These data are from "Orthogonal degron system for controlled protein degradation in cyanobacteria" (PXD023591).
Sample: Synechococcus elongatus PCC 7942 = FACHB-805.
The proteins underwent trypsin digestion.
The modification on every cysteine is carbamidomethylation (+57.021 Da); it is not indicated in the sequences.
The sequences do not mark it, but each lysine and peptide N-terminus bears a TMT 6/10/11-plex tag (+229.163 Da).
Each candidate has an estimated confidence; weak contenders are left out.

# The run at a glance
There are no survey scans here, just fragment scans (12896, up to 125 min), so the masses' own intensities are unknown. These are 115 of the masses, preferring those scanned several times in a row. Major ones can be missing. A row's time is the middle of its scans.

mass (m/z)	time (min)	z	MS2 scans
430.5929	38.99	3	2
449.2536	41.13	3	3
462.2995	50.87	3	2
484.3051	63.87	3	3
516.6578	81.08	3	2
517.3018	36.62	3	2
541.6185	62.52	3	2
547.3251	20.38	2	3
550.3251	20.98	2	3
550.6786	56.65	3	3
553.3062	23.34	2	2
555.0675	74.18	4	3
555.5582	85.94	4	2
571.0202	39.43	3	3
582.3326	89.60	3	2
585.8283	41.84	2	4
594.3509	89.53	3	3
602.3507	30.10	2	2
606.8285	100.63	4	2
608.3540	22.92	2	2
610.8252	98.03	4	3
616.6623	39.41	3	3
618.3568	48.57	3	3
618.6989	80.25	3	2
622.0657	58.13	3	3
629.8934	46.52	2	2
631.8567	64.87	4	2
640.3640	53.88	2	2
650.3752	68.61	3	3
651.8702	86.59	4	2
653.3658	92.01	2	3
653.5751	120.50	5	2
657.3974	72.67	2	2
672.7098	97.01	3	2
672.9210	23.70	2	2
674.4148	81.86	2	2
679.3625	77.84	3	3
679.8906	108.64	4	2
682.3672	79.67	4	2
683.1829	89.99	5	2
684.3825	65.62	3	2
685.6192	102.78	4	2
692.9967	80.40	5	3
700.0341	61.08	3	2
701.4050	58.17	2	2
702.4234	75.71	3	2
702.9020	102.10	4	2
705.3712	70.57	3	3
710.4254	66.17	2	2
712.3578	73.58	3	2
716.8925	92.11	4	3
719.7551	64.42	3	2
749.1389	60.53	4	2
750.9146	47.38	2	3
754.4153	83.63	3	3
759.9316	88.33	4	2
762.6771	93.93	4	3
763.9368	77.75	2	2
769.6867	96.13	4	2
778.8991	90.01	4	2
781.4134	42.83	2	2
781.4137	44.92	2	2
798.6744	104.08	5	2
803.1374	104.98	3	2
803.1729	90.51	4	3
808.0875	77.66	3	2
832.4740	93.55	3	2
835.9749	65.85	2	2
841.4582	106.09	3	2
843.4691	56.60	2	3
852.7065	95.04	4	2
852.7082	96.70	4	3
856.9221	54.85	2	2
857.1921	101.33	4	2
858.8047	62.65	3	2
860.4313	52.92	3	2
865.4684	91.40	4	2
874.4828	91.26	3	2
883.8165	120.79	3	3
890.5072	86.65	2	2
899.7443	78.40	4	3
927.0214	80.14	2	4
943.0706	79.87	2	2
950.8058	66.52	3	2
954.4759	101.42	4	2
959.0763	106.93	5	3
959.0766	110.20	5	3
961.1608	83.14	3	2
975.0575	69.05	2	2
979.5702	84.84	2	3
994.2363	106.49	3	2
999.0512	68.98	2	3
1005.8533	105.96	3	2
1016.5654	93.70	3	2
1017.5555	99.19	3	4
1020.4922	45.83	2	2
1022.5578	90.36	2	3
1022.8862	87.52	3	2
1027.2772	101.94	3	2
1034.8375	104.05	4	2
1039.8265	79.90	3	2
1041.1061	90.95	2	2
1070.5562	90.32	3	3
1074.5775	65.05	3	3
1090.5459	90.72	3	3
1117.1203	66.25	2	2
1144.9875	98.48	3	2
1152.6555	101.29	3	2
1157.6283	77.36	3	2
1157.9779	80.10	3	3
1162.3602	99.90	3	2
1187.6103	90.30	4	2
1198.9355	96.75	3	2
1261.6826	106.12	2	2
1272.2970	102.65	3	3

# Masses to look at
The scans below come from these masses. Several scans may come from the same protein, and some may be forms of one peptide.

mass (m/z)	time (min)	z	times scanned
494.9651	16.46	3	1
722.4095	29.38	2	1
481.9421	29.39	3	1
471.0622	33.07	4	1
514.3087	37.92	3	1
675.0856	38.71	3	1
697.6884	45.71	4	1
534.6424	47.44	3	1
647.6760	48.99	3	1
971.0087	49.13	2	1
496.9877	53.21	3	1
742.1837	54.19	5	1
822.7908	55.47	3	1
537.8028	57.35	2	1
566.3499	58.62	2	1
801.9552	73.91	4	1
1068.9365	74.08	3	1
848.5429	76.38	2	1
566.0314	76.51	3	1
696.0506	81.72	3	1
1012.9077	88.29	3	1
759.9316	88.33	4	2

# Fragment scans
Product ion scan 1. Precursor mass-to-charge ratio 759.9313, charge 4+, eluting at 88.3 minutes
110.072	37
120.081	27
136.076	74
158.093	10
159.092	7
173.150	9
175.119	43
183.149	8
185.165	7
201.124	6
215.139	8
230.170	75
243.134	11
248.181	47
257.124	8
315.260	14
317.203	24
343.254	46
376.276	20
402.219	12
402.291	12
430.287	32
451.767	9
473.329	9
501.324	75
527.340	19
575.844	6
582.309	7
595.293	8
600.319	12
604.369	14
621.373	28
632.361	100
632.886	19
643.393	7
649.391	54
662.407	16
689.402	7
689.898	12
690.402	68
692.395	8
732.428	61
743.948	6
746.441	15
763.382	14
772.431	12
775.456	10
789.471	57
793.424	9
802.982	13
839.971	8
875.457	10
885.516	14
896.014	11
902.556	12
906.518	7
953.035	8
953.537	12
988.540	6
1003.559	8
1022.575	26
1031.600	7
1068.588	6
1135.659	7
Identified fragments:
* 175.119 = y1
* 621.373 = y5
* 793.424 = y7
* 575.844 = y8(2+)
* 689.898 = y10(2+)
* 746.441 = y11(2+)
* 802.982 = y12(2+)
* 896.014 = y14(2+)
* 953.035 = y15(2+)
* 1003.559 = y16(2+)
* 343.254 = b1
* 527.340 = b3
* 690.402 = b4
* 789.471 = b5
* 902.556 = b6
* 1031.600 = b7
* 158.093 = y1-17
* 315.260 = a1
* 662.407 = a4
* 136.076 = imm. Y
* 230.170 = whole tag
* 953.537 = y15(2+) iso1
Candidate sequences:
1. IPSYVLETNGEILDIKGDYALVR (very high)

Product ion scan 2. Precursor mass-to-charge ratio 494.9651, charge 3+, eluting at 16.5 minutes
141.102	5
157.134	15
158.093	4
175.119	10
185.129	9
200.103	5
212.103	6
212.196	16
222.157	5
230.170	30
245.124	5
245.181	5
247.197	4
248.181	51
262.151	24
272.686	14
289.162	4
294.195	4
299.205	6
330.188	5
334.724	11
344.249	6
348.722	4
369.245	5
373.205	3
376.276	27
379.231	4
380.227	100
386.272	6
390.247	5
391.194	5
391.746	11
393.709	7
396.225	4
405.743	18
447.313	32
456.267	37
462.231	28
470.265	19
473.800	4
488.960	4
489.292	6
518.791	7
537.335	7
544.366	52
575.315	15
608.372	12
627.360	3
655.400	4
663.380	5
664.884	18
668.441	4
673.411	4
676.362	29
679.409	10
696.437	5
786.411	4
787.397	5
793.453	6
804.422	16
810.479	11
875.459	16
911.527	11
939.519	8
Identified fragments:
* 376.276 = y1
* 447.313 = y2
* 544.366 = y3
* 272.686 = y3(2+)
* 673.411 = y4
* 386.272 = b1
* 696.437 = b5
* 348.722 = b5(2+)
* 810.479 = b6
* 405.743 = b6(2+)
* 939.519 = b7
* 470.265 = b7(2+)
* 518.791 = b8(2+)
* 655.400 = y4-18
* 456.267 = y7-18(2+)
* 537.335 = b3-17
* 608.372 = b4-17
* 679.409 = b5-17
* 793.453 = b6-17
* 668.441 = a5
* 911.527 = a7
* 488.960 = precursor-18(3+)
* 489.292 = precursor-17(3+)
* 230.170 = whole tag
Candidate sequences:
1. RPAAANEPAK (very high)

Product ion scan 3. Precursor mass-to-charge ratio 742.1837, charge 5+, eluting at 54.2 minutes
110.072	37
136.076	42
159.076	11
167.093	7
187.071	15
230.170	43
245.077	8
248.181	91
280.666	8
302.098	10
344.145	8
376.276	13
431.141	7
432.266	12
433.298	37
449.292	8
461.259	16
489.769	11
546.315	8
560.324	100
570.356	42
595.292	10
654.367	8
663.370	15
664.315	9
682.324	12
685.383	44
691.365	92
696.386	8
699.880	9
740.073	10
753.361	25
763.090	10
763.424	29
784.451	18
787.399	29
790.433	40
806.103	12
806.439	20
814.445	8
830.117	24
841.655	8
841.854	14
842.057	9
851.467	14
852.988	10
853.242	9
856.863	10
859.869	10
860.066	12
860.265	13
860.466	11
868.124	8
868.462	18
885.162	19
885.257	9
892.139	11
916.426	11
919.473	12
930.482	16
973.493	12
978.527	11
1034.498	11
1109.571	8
Identified fragments:
* 376.276 = y1
* 433.298 = y2
* 570.356 = y3
* 685.383 = y4
* 784.451 = y5
* 461.259 = y6(2+)
* 978.527 = y7
* 489.769 = y7(2+)
* 1109.571 = y8
* 851.467 = y14(2+)
* 696.386 = y17(3+)
* 763.090 = y19(3+)
* 806.103 = y20(3+)
* 868.124 = y22(3+)
* 432.266 = b2
* 560.324 = b3
* 691.365 = b4
* 790.433 = b5
* 919.473 = b6
* 1034.498 = b7
* 663.370 = a4
* 159.076 = internal DA-28
* 187.071 = internal DA
* 245.077 = internal ED
* 302.098 = internal DAD
* 344.145 = internal VED
* 431.141 = internal EDAD
* 110.072 = imm. H
* 230.170 = whole tag
* 806.439 = y20(3+) iso1
* 868.462 = y22(3+) iso1
Candidate sequences:
1. TTQMVEDADAESLQTRPPVVTVMGHVDHGK (very high)

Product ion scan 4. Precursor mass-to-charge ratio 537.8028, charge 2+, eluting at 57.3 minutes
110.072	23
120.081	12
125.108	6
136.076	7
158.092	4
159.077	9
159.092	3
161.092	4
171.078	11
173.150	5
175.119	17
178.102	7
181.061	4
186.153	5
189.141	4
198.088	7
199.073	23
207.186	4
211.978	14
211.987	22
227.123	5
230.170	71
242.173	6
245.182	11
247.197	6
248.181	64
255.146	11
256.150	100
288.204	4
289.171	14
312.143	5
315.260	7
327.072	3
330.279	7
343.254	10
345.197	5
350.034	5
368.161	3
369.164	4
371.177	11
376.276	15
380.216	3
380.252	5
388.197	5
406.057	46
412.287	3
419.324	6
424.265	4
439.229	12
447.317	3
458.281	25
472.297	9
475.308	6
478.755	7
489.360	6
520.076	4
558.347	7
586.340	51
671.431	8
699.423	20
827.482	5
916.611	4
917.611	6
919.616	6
Identified fragments:
* 161.092 = y2
* 343.254 = b1
* 458.281 = b2
* 586.340 = b3
* 699.423 = b4
* 827.482 = b5
* 315.260 = a1
* 558.347 = a3
* 671.431 = a4
* 230.170 = whole tag
Candidate sequences:
1. LDQLQSAA (very high)

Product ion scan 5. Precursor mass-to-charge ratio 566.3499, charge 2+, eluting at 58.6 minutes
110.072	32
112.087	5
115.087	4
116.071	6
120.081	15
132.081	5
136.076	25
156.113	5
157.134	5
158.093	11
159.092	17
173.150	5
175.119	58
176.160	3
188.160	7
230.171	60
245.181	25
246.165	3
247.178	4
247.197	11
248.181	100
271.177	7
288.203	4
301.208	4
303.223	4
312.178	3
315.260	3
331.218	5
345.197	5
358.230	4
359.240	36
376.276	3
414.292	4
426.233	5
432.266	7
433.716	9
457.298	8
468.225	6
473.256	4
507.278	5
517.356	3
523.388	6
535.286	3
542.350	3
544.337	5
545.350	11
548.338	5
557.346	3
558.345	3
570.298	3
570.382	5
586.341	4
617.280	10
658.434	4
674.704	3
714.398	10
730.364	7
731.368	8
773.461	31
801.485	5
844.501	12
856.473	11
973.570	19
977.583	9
Identified fragments:
* 175.119 = y1
* 288.203 = y2
* 359.240 = y3
* 801.485 = y7
* 331.218 = b1
* 432.266 = b2
* 545.350 = b3
* 658.434 = b4
* 773.461 = b5
* 844.501 = b6
* 158.093 = y1-17
* 271.177 = y2-17
* 303.223 = a1
* 517.356 = a3
* 557.346 = precursor-18(2+)
* 112.087 = imm. R-17
* 230.171 = whole tag
Candidate sequences:
1. TTLLDAIR (very high)

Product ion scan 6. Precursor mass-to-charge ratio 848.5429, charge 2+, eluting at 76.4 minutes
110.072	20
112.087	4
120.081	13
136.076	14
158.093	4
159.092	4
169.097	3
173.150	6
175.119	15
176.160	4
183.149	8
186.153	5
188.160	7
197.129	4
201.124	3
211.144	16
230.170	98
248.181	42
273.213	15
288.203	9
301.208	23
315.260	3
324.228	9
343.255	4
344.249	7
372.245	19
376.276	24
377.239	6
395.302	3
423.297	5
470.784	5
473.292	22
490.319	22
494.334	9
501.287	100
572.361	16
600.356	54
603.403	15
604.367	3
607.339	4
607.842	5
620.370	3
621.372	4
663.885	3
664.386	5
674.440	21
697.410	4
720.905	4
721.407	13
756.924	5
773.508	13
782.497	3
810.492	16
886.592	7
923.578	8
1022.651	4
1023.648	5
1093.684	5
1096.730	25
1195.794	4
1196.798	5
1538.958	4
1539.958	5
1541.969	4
Identified fragments:
* 376.276 = y1
* 490.319 = y2
* 603.403 = y3
* 674.440 = y4
* 773.508 = y5
* 886.592 = y6
* 1096.730 = y8
* 1195.794 = y9
* 301.208 = b1
* 372.245 = b2
* 501.287 = b3
* 600.356 = b4
* 697.410 = b5
* 810.492 = b6
* 923.578 = b7
* 1022.651 = b8
* 1093.684 = b9
* 273.213 = a1
* 344.249 = a2
* 473.292 = a3
* 572.361 = a4
* 782.497 = a6
* 183.149 = internal PL-28
* 197.129 = internal VP
* 211.144 = internal PL
* 324.228 = internal PLI
* 423.297 = internal VPLI
* 494.334 = internal PLIVA
* 230.170 = whole tag
* 1023.648 = b8 iso1
* 1196.798 = y9 iso1
Candidate sequences:
1. AAEVPLIVAINK (very high)

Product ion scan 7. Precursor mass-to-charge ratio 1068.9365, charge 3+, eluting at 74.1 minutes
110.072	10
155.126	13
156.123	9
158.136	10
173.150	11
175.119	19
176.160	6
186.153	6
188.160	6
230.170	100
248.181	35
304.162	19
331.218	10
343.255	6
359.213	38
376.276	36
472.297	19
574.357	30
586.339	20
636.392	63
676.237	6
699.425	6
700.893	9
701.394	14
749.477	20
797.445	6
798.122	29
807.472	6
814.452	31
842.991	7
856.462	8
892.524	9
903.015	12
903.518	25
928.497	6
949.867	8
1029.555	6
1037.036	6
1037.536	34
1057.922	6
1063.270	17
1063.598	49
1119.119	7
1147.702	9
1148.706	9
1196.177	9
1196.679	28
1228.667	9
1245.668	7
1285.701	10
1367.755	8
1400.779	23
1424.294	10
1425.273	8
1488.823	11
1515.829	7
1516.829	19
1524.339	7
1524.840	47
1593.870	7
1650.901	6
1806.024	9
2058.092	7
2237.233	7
Identified fragments:
* 376.276 = y1
* 636.392 = y3
* 749.477 = y4
* 1147.702 = y7
* 574.357 = y7(2+)
* 903.015 = y13(2+)
* 1196.177 = y16(2+)
* 359.213 = b1
* 472.297 = b2
* 586.339 = b3
* 699.425 = b4
* 814.452 = b5
* 928.497 = b6
* 1400.779 = b8
* 700.893 = b8(2+)
* 2058.092 = b14
* 1029.555 = b14(2+)
* 1228.667 = b17(2+)
* 331.218 = a1
* 1063.270 = precursor-17(3+)
* 230.170 = whole tag
* 701.394 = b8(2+) iso1
* 903.518 = y13(2+) iso1
* 1063.598 = precursor-17(3+) iso1
* 1148.706 = y7 iso1
Candidate sequences:
1. ELNLDNKDVLAVCDRLEIPYK (very high)

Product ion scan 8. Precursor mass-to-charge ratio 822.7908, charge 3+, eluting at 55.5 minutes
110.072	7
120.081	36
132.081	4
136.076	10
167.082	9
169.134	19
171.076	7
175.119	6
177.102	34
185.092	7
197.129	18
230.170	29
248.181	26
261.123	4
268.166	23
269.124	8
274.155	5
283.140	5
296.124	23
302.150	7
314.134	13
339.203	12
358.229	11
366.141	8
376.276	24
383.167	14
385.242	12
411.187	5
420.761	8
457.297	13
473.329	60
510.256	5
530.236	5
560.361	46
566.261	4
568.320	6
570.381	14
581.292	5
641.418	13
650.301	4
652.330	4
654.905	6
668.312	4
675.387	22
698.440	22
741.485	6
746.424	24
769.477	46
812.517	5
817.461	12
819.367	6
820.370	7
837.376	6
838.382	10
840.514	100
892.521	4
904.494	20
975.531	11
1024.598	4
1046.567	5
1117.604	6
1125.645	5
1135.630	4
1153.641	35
Identified fragments:
* 376.276 = y1
* 473.329 = y2
* 560.361 = y3
* 675.387 = y4
* 746.424 = y5
* 817.461 = y6
* 904.494 = y7
* 975.531 = y8
* 1046.567 = y9
* 1117.604 = y10
* 358.229 = b1
* 457.297 = b2
* 570.381 = b3
* 641.418 = b4
* 698.440 = b5
* 769.477 = b6
* 840.514 = b7
* 1024.598 = b9
* 1153.641 = b10
* 1135.630 = b10-18
* 741.485 = a6
* 812.517 = a7
* 1125.645 = a10
* 167.082 = internal PS-18
* 169.134 = internal PV-28
* 185.092 = internal PS
* 197.129 = internal PV
* 268.166 = internal PVA
* 296.124 = internal PSE-18
* 314.134 = internal PSE
* 339.203 = internal PVAA
* 411.187 = internal PSEP
* 510.256 = internal PSEPV
* 581.292 = internal PSEPVA
* 230.170 = whole tag
Candidate sequences:
1. QVLAGAAPSEPVAAASAADSPK (very high)

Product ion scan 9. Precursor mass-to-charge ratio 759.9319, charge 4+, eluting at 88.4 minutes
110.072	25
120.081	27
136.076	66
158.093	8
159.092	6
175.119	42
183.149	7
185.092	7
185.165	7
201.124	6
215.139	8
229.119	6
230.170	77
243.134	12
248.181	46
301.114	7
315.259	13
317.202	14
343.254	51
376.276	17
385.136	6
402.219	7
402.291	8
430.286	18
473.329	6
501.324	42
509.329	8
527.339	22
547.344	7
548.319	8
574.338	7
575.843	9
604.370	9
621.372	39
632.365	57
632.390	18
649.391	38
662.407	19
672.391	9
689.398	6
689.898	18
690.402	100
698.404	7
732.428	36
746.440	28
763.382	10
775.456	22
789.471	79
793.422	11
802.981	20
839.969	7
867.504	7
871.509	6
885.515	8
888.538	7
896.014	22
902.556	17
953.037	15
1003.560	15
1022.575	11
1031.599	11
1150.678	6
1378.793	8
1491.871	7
The same precursor as scan 1 and at about the same time. Shared peaks include scan 1's y7, y8(2+), y10(2+), y11(2+), y12(2+), y14(2+), y15(2+) and y16(2+).
Identified fragments:
* 175.119 = y1
* 621.372 = y5
* 793.422 = y7
* 1150.678 = y8
* 575.843 = y8(2+)
* 632.390 = y9(2+)
* 1378.793 = y10
* 689.898 = y10(2+)
* 1491.871 = y11
* 746.440 = y11(2+)
* 802.981 = y12(2+)
* 867.504 = y13(2+)
* 896.014 = y14(2+)
* 953.037 = y15(2+)
* 1003.560 = y16(2+)
* 343.254 = b1
* 527.339 = b3
* 690.402 = b4
* 789.471 = b5
* 902.556 = b6
* 1031.599 = b7
* 158.093 = y1-17
* 509.329 = b3-18
* 672.391 = b4-18
* 315.259 = a1
* 662.407 = a4
* 185.092 = internal PS
* 201.124 = internal LD-28
* 215.139 = internal LE-28
* 229.119 = internal LD
* 243.134 = internal LE
* 301.114 = internal NGE
* 136.076 = imm. Y
* 230.170 = whole tag
Candidate sequences:
1. IPSYVLETNGEILDIKGDYALVR (very high)

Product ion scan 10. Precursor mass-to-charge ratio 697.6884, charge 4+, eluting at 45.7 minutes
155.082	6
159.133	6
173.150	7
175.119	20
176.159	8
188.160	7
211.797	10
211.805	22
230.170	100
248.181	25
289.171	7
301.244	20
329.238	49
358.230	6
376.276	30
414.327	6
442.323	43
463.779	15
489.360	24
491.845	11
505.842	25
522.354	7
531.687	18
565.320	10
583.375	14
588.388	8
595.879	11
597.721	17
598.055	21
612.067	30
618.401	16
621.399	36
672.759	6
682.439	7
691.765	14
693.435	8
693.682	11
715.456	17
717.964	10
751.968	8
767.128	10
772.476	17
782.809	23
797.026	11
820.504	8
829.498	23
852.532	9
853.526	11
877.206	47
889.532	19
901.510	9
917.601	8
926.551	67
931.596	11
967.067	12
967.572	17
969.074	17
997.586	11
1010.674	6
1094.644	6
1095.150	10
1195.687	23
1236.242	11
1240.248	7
Identified fragments:
* 376.276 = y1
* 489.360 = y2
* 618.401 = y3
* 715.456 = y4
* 358.230 = y4(2+)
* 772.476 = y5
* 829.498 = y6
* 926.551 = y7
* 463.779 = y7(2+)
* 997.586 = y8
* 1195.687 = y10
* 889.532 = y13(2+)
* 782.809 = y16(3+)
* 820.504 = y17(3+)
* 329.238 = b1
* 442.323 = b2
* 1010.674 = b5
* 505.842 = b5(2+)
* 797.026 = b8(2+)
* 531.687 = b8(3+)
* 597.721 = b10(3+)
* 931.596 = b11(2+)
* 621.399 = b11(3+)
* 672.759 = b13(3+)
* 691.765 = b14(3+)
* 767.128 = b16(3+)
* 301.244 = a1
* 414.327 = a2
* 693.435 = precursor-17(4+)
* 155.082 = internal PG
* 583.375 = internal KPQ
* 230.170 = whole tag
* 598.055 = b10(3+) iso1
* 693.682 = precursor-17(4+) iso1
Candidate sequences:
1. VLPNKPQKPTAPGGPELK (very high)

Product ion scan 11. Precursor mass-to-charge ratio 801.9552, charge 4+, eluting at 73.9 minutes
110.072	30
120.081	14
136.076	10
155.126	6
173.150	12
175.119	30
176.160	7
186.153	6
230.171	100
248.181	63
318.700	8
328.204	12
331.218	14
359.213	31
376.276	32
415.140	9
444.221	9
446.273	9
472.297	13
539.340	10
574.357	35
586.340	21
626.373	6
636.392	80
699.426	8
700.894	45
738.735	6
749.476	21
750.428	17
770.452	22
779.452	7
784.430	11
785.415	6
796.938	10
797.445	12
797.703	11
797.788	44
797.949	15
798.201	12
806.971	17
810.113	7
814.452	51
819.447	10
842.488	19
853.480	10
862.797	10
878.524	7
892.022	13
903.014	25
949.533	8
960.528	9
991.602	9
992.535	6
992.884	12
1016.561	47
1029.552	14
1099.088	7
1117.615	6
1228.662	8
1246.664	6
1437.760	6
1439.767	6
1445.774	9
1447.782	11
Same neutral mass as scan 7, in a different charge state and at about the same time. Recurring here: that scan's b8(2+), b14(2+), b17(2+), y1, y3, y4, y7(2+) and y13(2+).
Identified fragments:
* 376.276 = y1
* 539.340 = y2
* 636.392 = y3
* 318.700 = y3(2+)
* 749.476 = y4
* 878.524 = y5
* 991.602 = y6
* 574.357 = y7(2+)
* 796.938 = y11(2+)
* 853.480 = y12(2+)
* 903.014 = y13(2+)
* 960.528 = y14(2+)
* 797.788 = y16(3+)
* 949.533 = y20(3+)
* 359.213 = b1
* 472.297 = b2
* 586.340 = b3
* 699.426 = b4
* 814.452 = b5
* 700.894 = b8(2+)
* 750.428 = b9(2+)
* 806.971 = b10(2+)
* 842.488 = b11(2+)
* 892.022 = b12(2+)
* 1029.552 = b14(2+)
* 738.735 = b15(3+)
* 1228.662 = b17(2+)
* 819.447 = b17(3+)
* 1099.088 = b15-17(2+)
* 331.218 = a1
* 797.445 = precursor-18(4+)
* 797.703 = precursor-17(4+)
* 136.076 = imm. Y
* 230.171 = whole tag
* 797.949 = precursor-17(4+) iso1
* 798.201 = precursor-17(4+) iso2
Candidate sequences:
1. ELNLDNKDVLAVCDRLEIPYK (very high)

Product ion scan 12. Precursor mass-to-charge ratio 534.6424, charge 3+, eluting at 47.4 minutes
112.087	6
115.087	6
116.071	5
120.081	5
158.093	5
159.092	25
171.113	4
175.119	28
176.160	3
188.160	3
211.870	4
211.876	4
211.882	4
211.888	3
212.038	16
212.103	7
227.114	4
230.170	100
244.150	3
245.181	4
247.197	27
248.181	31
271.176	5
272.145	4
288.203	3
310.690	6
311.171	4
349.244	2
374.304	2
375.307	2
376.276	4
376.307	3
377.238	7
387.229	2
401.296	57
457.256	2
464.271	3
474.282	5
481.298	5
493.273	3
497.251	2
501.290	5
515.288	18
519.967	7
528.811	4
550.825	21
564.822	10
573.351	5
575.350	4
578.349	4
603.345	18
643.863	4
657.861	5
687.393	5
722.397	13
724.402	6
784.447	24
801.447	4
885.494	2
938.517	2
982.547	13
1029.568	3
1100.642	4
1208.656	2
Identified fragments:
* 175.119 = y1
* 288.203 = y2
* 474.282 = y3
* 573.351 = y4
* 687.393 = y5
* 784.447 = y6
* 885.494 = y7
* 982.547 = y8
* 377.238 = b1
* 464.271 = b2
* 310.690 = b3(2+)
* 1029.568 = b7
* 515.288 = b7(2+)
* 564.822 = b8(2+)
* 657.861 = b9(2+)
* 158.093 = y1-17
* 271.176 = y2-17
* 457.256 = y3-17
* 1208.656 = y10-17
* 603.345 = b3-17
* 801.447 = b5-17
* 349.244 = a1
* 311.171 = internal PNV
* 497.251 = internal PNVW
* 112.087 = imm. R-17
* 120.081 = imm. F
* 159.092 = imm. W
* 230.170 = whole tag
Candidate sequences:
1. FSRPTPNVWLR (very high)

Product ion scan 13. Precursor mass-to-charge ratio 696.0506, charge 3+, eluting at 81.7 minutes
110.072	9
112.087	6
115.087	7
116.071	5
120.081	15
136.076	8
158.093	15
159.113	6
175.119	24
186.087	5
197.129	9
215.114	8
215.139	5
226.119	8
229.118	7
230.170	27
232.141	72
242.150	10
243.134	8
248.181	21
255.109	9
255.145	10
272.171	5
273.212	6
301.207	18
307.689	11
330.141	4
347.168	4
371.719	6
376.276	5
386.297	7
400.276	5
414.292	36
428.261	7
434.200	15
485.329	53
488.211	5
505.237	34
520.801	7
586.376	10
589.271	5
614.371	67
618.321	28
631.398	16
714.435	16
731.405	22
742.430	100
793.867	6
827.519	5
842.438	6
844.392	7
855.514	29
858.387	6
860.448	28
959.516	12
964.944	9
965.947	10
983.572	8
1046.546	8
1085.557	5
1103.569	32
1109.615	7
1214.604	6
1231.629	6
Identified fragments:
* 175.119 = y1
* 232.141 = y2
* 347.168 = y3
* 434.200 = y4
* 505.237 = y5
* 618.321 = y6
* 731.405 = y7
* 860.448 = y8
* 959.516 = y9
* 1046.546 = y10
* 1103.569 = y11
* 1231.629 = y12
* 301.207 = b1
* 414.292 = b2
* 485.329 = b3
* 614.371 = b4
* 742.430 = b5
* 855.514 = b6
* 983.572 = b7
* 158.093 = y1-17
* 215.114 = y2-17
* 330.141 = y3-17
* 488.211 = y5-17
* 842.438 = y8-18
* 1085.557 = y11-18
* 1214.604 = y12-17
* 1109.615 = b9-18
* 273.212 = a1
* 386.297 = a2
* 586.376 = a4
* 714.435 = a5
* 827.519 = a6
* 186.087 = internal QG
* 215.139 = internal EL-28
* 229.118 = internal VE
* 242.150 = internal QL
* 243.134 = internal EL
* 112.087 = imm. R-17
* 230.170 = whole tag
Candidate sequences:
1. AIAEQLQGSVELLASDGR (very high)

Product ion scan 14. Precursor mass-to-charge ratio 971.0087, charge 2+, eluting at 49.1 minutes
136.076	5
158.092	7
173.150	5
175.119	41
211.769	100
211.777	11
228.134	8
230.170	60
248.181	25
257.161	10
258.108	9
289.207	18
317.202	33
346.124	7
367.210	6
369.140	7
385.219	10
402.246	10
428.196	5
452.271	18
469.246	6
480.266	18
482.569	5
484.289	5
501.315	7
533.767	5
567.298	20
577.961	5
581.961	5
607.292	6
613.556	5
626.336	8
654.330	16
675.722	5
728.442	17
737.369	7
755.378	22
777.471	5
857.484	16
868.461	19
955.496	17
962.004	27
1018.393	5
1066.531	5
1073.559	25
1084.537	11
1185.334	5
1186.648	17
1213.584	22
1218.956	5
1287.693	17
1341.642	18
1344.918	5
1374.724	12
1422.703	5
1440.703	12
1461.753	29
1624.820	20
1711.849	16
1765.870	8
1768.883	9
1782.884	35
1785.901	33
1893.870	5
Identified fragments:
* 175.119 = y1
* 402.246 = y3
* 501.315 = y4
* 728.442 = y6
* 857.484 = y7
* 1073.559 = y9
* 1186.648 = y10
* 1287.693 = y11
* 1374.724 = y12
* 1461.753 = y13
* 1624.820 = y14
* 317.202 = b1
* 480.266 = b2
* 567.298 = b3
* 654.330 = b4
* 755.378 = b5
* 868.461 = b6
* 955.496 = b7
* 1084.537 = b8
* 1213.584 = b9
* 1341.642 = b10
* 1440.703 = b11
* 158.092 = y1-17
* 257.161 = y2-17
* 385.219 = y3-17
* 484.289 = y4-17
* 737.369 = b5-18
* 1066.531 = b8-18
* 1422.703 = b11-18
* 289.207 = a1
* 452.271 = a2
* 626.336 = a4
* 962.004 = precursor-18(2+)
* 228.134 = internal QV
* 258.108 = internal EQ
* 346.124 = internal SEE
* 136.076 = imm. Y
* 230.170 = whole tag
Candidate sequences:
1. SYSSTLSEEQVVQVR (very high)

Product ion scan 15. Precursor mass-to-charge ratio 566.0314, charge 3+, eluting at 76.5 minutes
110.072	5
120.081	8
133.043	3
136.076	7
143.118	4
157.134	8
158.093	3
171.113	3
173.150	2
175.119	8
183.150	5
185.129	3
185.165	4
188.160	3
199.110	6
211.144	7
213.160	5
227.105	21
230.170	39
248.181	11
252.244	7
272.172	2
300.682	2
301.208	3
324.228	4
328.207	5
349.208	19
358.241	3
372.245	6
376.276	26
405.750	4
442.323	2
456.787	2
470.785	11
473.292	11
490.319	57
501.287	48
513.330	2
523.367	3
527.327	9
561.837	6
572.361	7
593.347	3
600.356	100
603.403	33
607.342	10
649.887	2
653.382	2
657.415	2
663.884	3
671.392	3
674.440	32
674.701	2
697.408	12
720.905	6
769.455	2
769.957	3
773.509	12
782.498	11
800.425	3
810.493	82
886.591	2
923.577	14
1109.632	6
Same neutral mass as scan 6, in a different charge state and at about the same time. Shared peaks include scan 6's b6, b7, y1, y2, y3, y4, y5 and y6.
Identified fragments:
* 376.276 = y1
* 490.319 = y2
* 603.403 = y3
* 674.440 = y4
* 773.509 = y5
* 886.591 = y6
* 301.208 = b1
* 372.245 = b2
* 501.287 = b3
* 600.356 = b4
* 697.408 = b5
* 810.493 = b6
* 923.577 = b7
* 657.415 = y4-17
* 473.292 = a3
* 572.361 = a4
* 782.498 = a6
* 143.118 = internal VA-28
* 157.134 = internal AI-28
* 171.113 = internal VA
* 183.150 = internal PL-28
* 185.129 = internal AI
* 185.165 = internal IV-28
* 211.144 = internal PL
* 213.160 = internal IV
* 324.228 = internal PLI
* 230.170 = whole tag
Candidate sequences:
1. AAEVPLIVAINK (very high)

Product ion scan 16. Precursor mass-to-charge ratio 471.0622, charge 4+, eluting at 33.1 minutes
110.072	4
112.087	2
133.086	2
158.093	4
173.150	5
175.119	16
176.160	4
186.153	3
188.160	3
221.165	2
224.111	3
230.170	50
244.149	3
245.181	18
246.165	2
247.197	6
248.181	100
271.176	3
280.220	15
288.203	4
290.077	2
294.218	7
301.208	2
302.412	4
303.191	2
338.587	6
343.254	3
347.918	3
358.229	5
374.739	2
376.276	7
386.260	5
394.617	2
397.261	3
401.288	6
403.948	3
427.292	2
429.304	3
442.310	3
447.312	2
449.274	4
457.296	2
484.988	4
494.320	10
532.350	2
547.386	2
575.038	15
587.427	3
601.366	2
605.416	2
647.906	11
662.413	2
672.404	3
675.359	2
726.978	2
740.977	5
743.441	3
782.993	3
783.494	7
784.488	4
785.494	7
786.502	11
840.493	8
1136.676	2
Identified fragments:
* 175.119 = y1
* 288.203 = y2
* 401.288 = y3
* 601.366 = y5
* 672.404 = y6
* 743.441 = y7
* 840.493 = y8
* 647.906 = y10(2+)
* 587.427 = b1
* 294.218 = b1(2+)
* 347.918 = b3(3+)
* 605.416 = b5(2+)
* 403.948 = b5(3+)
* 740.977 = b8(2+)
* 494.320 = b8(3+)
* 158.093 = y1-17
* 271.176 = y2-17
* 112.087 = imm. R-17
* 230.170 = whole tag
Candidate sequences:
1. KPKPAAAELLR (very high)

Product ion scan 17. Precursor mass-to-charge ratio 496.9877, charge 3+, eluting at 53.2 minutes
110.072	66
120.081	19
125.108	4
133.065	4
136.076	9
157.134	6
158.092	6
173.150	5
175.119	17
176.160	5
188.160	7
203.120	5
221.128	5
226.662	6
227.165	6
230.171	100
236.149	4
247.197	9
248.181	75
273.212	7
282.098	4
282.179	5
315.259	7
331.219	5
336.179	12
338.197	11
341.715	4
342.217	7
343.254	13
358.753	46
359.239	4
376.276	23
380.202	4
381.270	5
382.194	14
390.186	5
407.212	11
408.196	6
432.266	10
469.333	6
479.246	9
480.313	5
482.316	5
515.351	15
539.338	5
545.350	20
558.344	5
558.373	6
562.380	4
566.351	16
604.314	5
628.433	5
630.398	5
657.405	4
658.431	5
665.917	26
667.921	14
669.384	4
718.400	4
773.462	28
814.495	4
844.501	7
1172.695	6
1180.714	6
Compared with scan 5, this peptide measures about 357.26 Da heavier. The peaks in common include that scan's b1, b2, b3, b4, b5 and b6.
Identified fragments:
* 376.276 = y1
* 358.753 = y4(2+)
* 331.219 = b1
* 432.266 = b2
* 545.350 = b3
* 658.431 = b4
* 773.462 = b5
* 844.501 = b6
* 515.351 = y2-17
* 628.433 = y3-17
* 814.495 = y5-17
* 230.171 = whole tag
Candidate sequences:
1. TTLLDAIRK (very high)

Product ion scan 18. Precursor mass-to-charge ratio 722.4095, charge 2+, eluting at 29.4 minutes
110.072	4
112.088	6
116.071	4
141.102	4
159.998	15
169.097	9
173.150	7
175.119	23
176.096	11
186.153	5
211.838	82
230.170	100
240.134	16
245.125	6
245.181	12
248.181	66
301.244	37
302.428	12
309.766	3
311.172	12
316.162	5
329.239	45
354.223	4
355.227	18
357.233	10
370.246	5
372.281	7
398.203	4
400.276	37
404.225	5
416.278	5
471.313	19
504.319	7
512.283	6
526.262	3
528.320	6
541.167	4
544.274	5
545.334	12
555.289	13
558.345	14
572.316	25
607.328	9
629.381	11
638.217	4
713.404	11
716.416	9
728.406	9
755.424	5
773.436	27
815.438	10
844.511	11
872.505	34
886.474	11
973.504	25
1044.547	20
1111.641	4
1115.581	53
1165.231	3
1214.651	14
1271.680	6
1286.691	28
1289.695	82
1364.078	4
Identified fragments:
* 175.119 = y1
* 404.225 = y4
* 572.316 = y6
* 728.406 = y8
* 815.438 = y9
* 886.474 = y10
* 973.504 = y11
* 1044.547 = y12
* 1115.581 = y13
* 329.239 = b1
* 400.276 = b2
* 471.313 = b3
* 558.345 = b4
* 629.381 = b5
* 716.416 = b6
* 773.436 = b7
* 872.505 = b8
* 1111.641 = b11
* 245.125 = y2-17
* 316.162 = y3-17
* 555.289 = y6-17
* 755.424 = b7-18
* 301.244 = a1
* 372.281 = a2
* 844.511 = a8
* 713.404 = precursor-18(2+)
* 141.102 = internal PA-28
* 169.097 = internal PA
* 240.134 = internal PAA
* 311.172 = internal PAAA
* 398.203 = internal PAAAS
* 112.088 = imm. R-17
* 230.170 = whole tag
Candidate sequences:
1. VAASASGVPAAASR (very high)

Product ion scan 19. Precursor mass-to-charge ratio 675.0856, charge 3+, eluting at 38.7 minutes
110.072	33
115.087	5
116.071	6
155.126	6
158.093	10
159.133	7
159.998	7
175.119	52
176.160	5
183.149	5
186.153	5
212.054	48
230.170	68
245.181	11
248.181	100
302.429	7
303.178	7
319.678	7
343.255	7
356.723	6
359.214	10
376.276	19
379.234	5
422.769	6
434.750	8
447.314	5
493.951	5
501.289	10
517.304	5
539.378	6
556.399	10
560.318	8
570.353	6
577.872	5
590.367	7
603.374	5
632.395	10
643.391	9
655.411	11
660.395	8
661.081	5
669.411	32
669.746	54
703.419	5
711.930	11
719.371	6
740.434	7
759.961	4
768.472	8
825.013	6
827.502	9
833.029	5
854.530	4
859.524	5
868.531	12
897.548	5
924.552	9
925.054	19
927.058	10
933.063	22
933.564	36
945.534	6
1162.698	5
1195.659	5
Identified fragments:
* 175.119 = y1
* 827.502 = y7
* 590.367 = y10(2+)
* 833.029 = y12(2+)
* 359.214 = b1
* 422.769 = b3(2+)
* 711.930 = b8(2+)
* 768.472 = b9(2+)
* 825.013 = b10(2+)
* 868.531 = b11(2+)
* 158.093 = y1-17
* 356.723 = y6-18(2+)
* 1162.698 = y10-17
* 924.552 = b4-17
* 703.419 = b8-17(2+)
* 759.961 = b9-17(2+)
* 859.524 = b11-18(2+)
* 669.411 = precursor-17(3+)
* 230.170 = whole tag
* 669.746 = precursor-17(3+) iso1
Candidate sequences:
1. EQKPVRPELISLR (very high)

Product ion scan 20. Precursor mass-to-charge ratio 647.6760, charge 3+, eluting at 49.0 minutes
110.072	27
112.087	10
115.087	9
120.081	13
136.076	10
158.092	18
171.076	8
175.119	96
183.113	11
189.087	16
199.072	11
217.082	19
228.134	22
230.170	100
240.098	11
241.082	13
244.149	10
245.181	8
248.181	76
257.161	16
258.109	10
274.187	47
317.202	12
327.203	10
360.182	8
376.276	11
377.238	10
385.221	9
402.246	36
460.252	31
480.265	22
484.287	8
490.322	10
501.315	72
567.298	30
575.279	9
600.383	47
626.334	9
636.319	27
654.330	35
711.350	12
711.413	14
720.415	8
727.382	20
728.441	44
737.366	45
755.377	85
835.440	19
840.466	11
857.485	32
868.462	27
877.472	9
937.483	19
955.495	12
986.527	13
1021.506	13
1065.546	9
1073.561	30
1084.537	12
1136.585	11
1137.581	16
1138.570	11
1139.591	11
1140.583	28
Same neutral mass as scan 14, at another charge and at about the same time. Recurring here: that scan's b7, b8, y1, y3, y4, y6, y7 and y9.
Identified fragments:
* 175.119 = y1
* 274.187 = y2
* 402.246 = y3
* 501.315 = y4
* 600.383 = y5
* 728.441 = y6
* 857.485 = y7
* 986.527 = y8
* 1073.561 = y9
* 317.202 = b1
* 480.265 = b2
* 567.298 = b3
* 654.330 = b4
* 755.377 = b5
* 868.462 = b6
* 955.495 = b7
* 1084.537 = b8
* 158.092 = y1-17
* 257.161 = y2-17
* 385.221 = y3-17
* 484.287 = y4-17
* 711.413 = y6-17
* 840.466 = y7-17
* 636.319 = b4-18
* 737.366 = b5-18
* 937.483 = b7-18
* 626.334 = a4
* 727.382 = a5
* 171.076 = internal ST-18
* 189.087 = internal ST
* 199.072 = internal SE-18
* 217.082 = internal SE
* 228.134 = internal QV
* 240.098 = internal EQ-18
* 258.109 = internal EQ
* 327.203 = internal QVV
* 112.087 = imm. R-17
* 136.076 = imm. Y
* 230.170 = whole tag
Candidate sequences:
1. SYSSTLSEEQVVQVR (very high)

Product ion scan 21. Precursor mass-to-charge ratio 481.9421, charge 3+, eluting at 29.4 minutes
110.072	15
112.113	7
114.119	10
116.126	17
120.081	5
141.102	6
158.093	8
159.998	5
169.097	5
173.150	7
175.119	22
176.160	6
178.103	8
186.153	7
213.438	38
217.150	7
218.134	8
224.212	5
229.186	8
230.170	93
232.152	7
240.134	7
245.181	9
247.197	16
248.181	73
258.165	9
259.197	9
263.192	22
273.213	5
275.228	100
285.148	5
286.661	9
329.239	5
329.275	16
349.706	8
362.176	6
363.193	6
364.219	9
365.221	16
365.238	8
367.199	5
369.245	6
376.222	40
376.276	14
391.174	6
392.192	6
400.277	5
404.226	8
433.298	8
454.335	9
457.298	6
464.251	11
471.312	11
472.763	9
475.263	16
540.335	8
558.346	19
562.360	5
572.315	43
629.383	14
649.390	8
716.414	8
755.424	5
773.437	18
The same neutral mass as scan 18, in a different charge state and at about the same time. Shared peaks include scan 18's b3, b4, b5, b6, b7, y1, y4 and y6.
Identified fragments:
* 175.119 = y1
* 404.226 = y4
* 475.263 = y5
* 572.315 = y6
* 286.661 = y6(2+)
* 329.239 = b1
* 400.277 = b2
* 471.312 = b3
* 558.346 = b4
* 629.383 = b5
* 716.414 = b6
* 773.437 = b7
* 158.093 = y1-17
* 540.335 = b4-18
* 755.424 = b7-18
* 240.134 = internal PAA
* 230.170 = whole tag
Candidate sequences:
1. VAASASGVPAAASR (very high)

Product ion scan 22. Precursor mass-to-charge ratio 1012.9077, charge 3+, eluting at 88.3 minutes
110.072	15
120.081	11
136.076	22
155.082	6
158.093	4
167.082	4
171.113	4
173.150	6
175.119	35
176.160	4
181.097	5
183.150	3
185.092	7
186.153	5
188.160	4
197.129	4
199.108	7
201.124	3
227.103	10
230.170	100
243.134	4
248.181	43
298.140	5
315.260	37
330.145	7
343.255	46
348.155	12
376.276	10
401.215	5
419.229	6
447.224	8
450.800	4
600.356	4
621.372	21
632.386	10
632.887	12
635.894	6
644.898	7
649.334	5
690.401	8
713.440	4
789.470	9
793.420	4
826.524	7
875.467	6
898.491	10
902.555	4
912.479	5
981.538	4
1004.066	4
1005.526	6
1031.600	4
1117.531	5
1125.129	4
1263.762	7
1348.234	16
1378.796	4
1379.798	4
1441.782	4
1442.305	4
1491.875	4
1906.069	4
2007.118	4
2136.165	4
Same neutral mass as scan 9, at another charge and at about the same time. The peaks in common include that scan's b6, b7, y1, y5, y7, y9(2+), y10 and y11.
Identified fragments:
* 175.119 = y1
* 621.372 = y5
* 793.420 = y7
* 1263.762 = y9
* 632.386 = y9(2+)
* 1378.796 = y10
* 1491.875 = y11
* 343.255 = b1
* 690.401 = b4
* 789.470 = b5
* 902.555 = b6
* 1031.600 = b7
* 158.093 = y1-17
* 315.260 = a1
* 330.145 = internal PSY-18
* 348.155 = internal PSY
* 447.224 = internal PSYV
* 136.076 = imm. Y
* 230.170 = whole tag
* 632.887 = y9(2+) iso1
* 1379.798 = y10 iso1
Candidate sequences:
1. IPSYVLETNGEILDIKGDYALVR (very high)

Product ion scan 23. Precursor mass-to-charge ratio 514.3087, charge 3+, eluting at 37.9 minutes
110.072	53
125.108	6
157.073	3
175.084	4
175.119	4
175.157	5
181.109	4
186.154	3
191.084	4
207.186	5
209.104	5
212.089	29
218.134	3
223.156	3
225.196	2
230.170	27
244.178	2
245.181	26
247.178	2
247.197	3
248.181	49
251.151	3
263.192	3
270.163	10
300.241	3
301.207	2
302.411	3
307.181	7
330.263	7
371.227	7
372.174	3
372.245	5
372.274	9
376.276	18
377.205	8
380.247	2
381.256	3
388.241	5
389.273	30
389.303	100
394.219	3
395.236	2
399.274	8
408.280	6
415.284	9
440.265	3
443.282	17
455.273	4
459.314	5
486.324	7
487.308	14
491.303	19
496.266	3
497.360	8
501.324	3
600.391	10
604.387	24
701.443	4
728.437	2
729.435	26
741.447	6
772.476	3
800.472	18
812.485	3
Identified fragments:
* 376.276 = y1
* 491.303 = y2
* 604.387 = y3
* 741.447 = y4
* 371.227 = y4(2+)
* 812.485 = y5
* 388.241 = b2
* 487.308 = b3
* 600.391 = b4
* 729.435 = b5
* 800.472 = b6
* 459.314 = a3
* 701.443 = a5
* 772.476 = a6
* 110.072 = imm. H
* 230.170 = whole tag
Candidate sequences:
1. GTVIEAHLDK (very high)

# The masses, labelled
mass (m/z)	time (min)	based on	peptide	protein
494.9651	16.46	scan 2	RPAAANEPAK	infB
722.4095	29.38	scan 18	VAASASGVPAAASR	infB
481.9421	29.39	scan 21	VAASASGVPAAASR	infB
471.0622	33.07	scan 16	KPKPAAAELLR	infB
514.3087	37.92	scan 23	GTVIEAHLDK	infB
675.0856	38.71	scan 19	EQKPVRPELISLR	infB
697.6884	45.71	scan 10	VLPNKPQKPTAPGGPELK	infB
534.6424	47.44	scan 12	FSRPTPNVWLR	ndhO
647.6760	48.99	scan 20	SYSSTLSEEQVVQVR	infB
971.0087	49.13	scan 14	SYSSTLSEEQVVQVR	infB
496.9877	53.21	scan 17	TTLLDAIRK	infB
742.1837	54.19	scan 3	TTQMVEDADAESLQTRPPVVTVMGHVDHGK	infB
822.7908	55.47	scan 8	QVLAGAAPSEPVAAASAADSPK	infB
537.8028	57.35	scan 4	LDQLQSAA	ndhO
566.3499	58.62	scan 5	TTLLDAIR	infB
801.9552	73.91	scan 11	ELNLDNKDVLAVCDRLEIPYK	infB
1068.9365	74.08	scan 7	ELNLDNKDVLAVCDRLEIPYK	infB
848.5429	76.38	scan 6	AAEVPLIVAINK	infB
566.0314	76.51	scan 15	AAEVPLIVAINK	infB
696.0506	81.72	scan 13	AIAEQLQGSVELLASDGR	ndhO
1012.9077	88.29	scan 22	IPSYVLETNGEILDIKGDYALVR	ndhO
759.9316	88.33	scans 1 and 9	IPSYVLETNGEILDIKGDYALVR	ndhO

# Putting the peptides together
- Scans 1, 4, 9, 12, 13 and 22: 4 peptides of NAD(P)H-quinone oxidoreductase subunit O (ndhO, Q8GIT3). These scans cover residues 13-72 of its 72 residues.
- Scans 2, 3, 5, 6, 7, 8, 10, 11, 14, 15, 16, 17, 18, 19, 20, 21 and 23: 13 peptides of Translation initiation factor IF-2 (infB, Q31LL9). These scans cover residues 14-71, 119-128, 180-190, 259-290, 432-444, 508-546, 625-636 and 704-713 of its 1030 residues.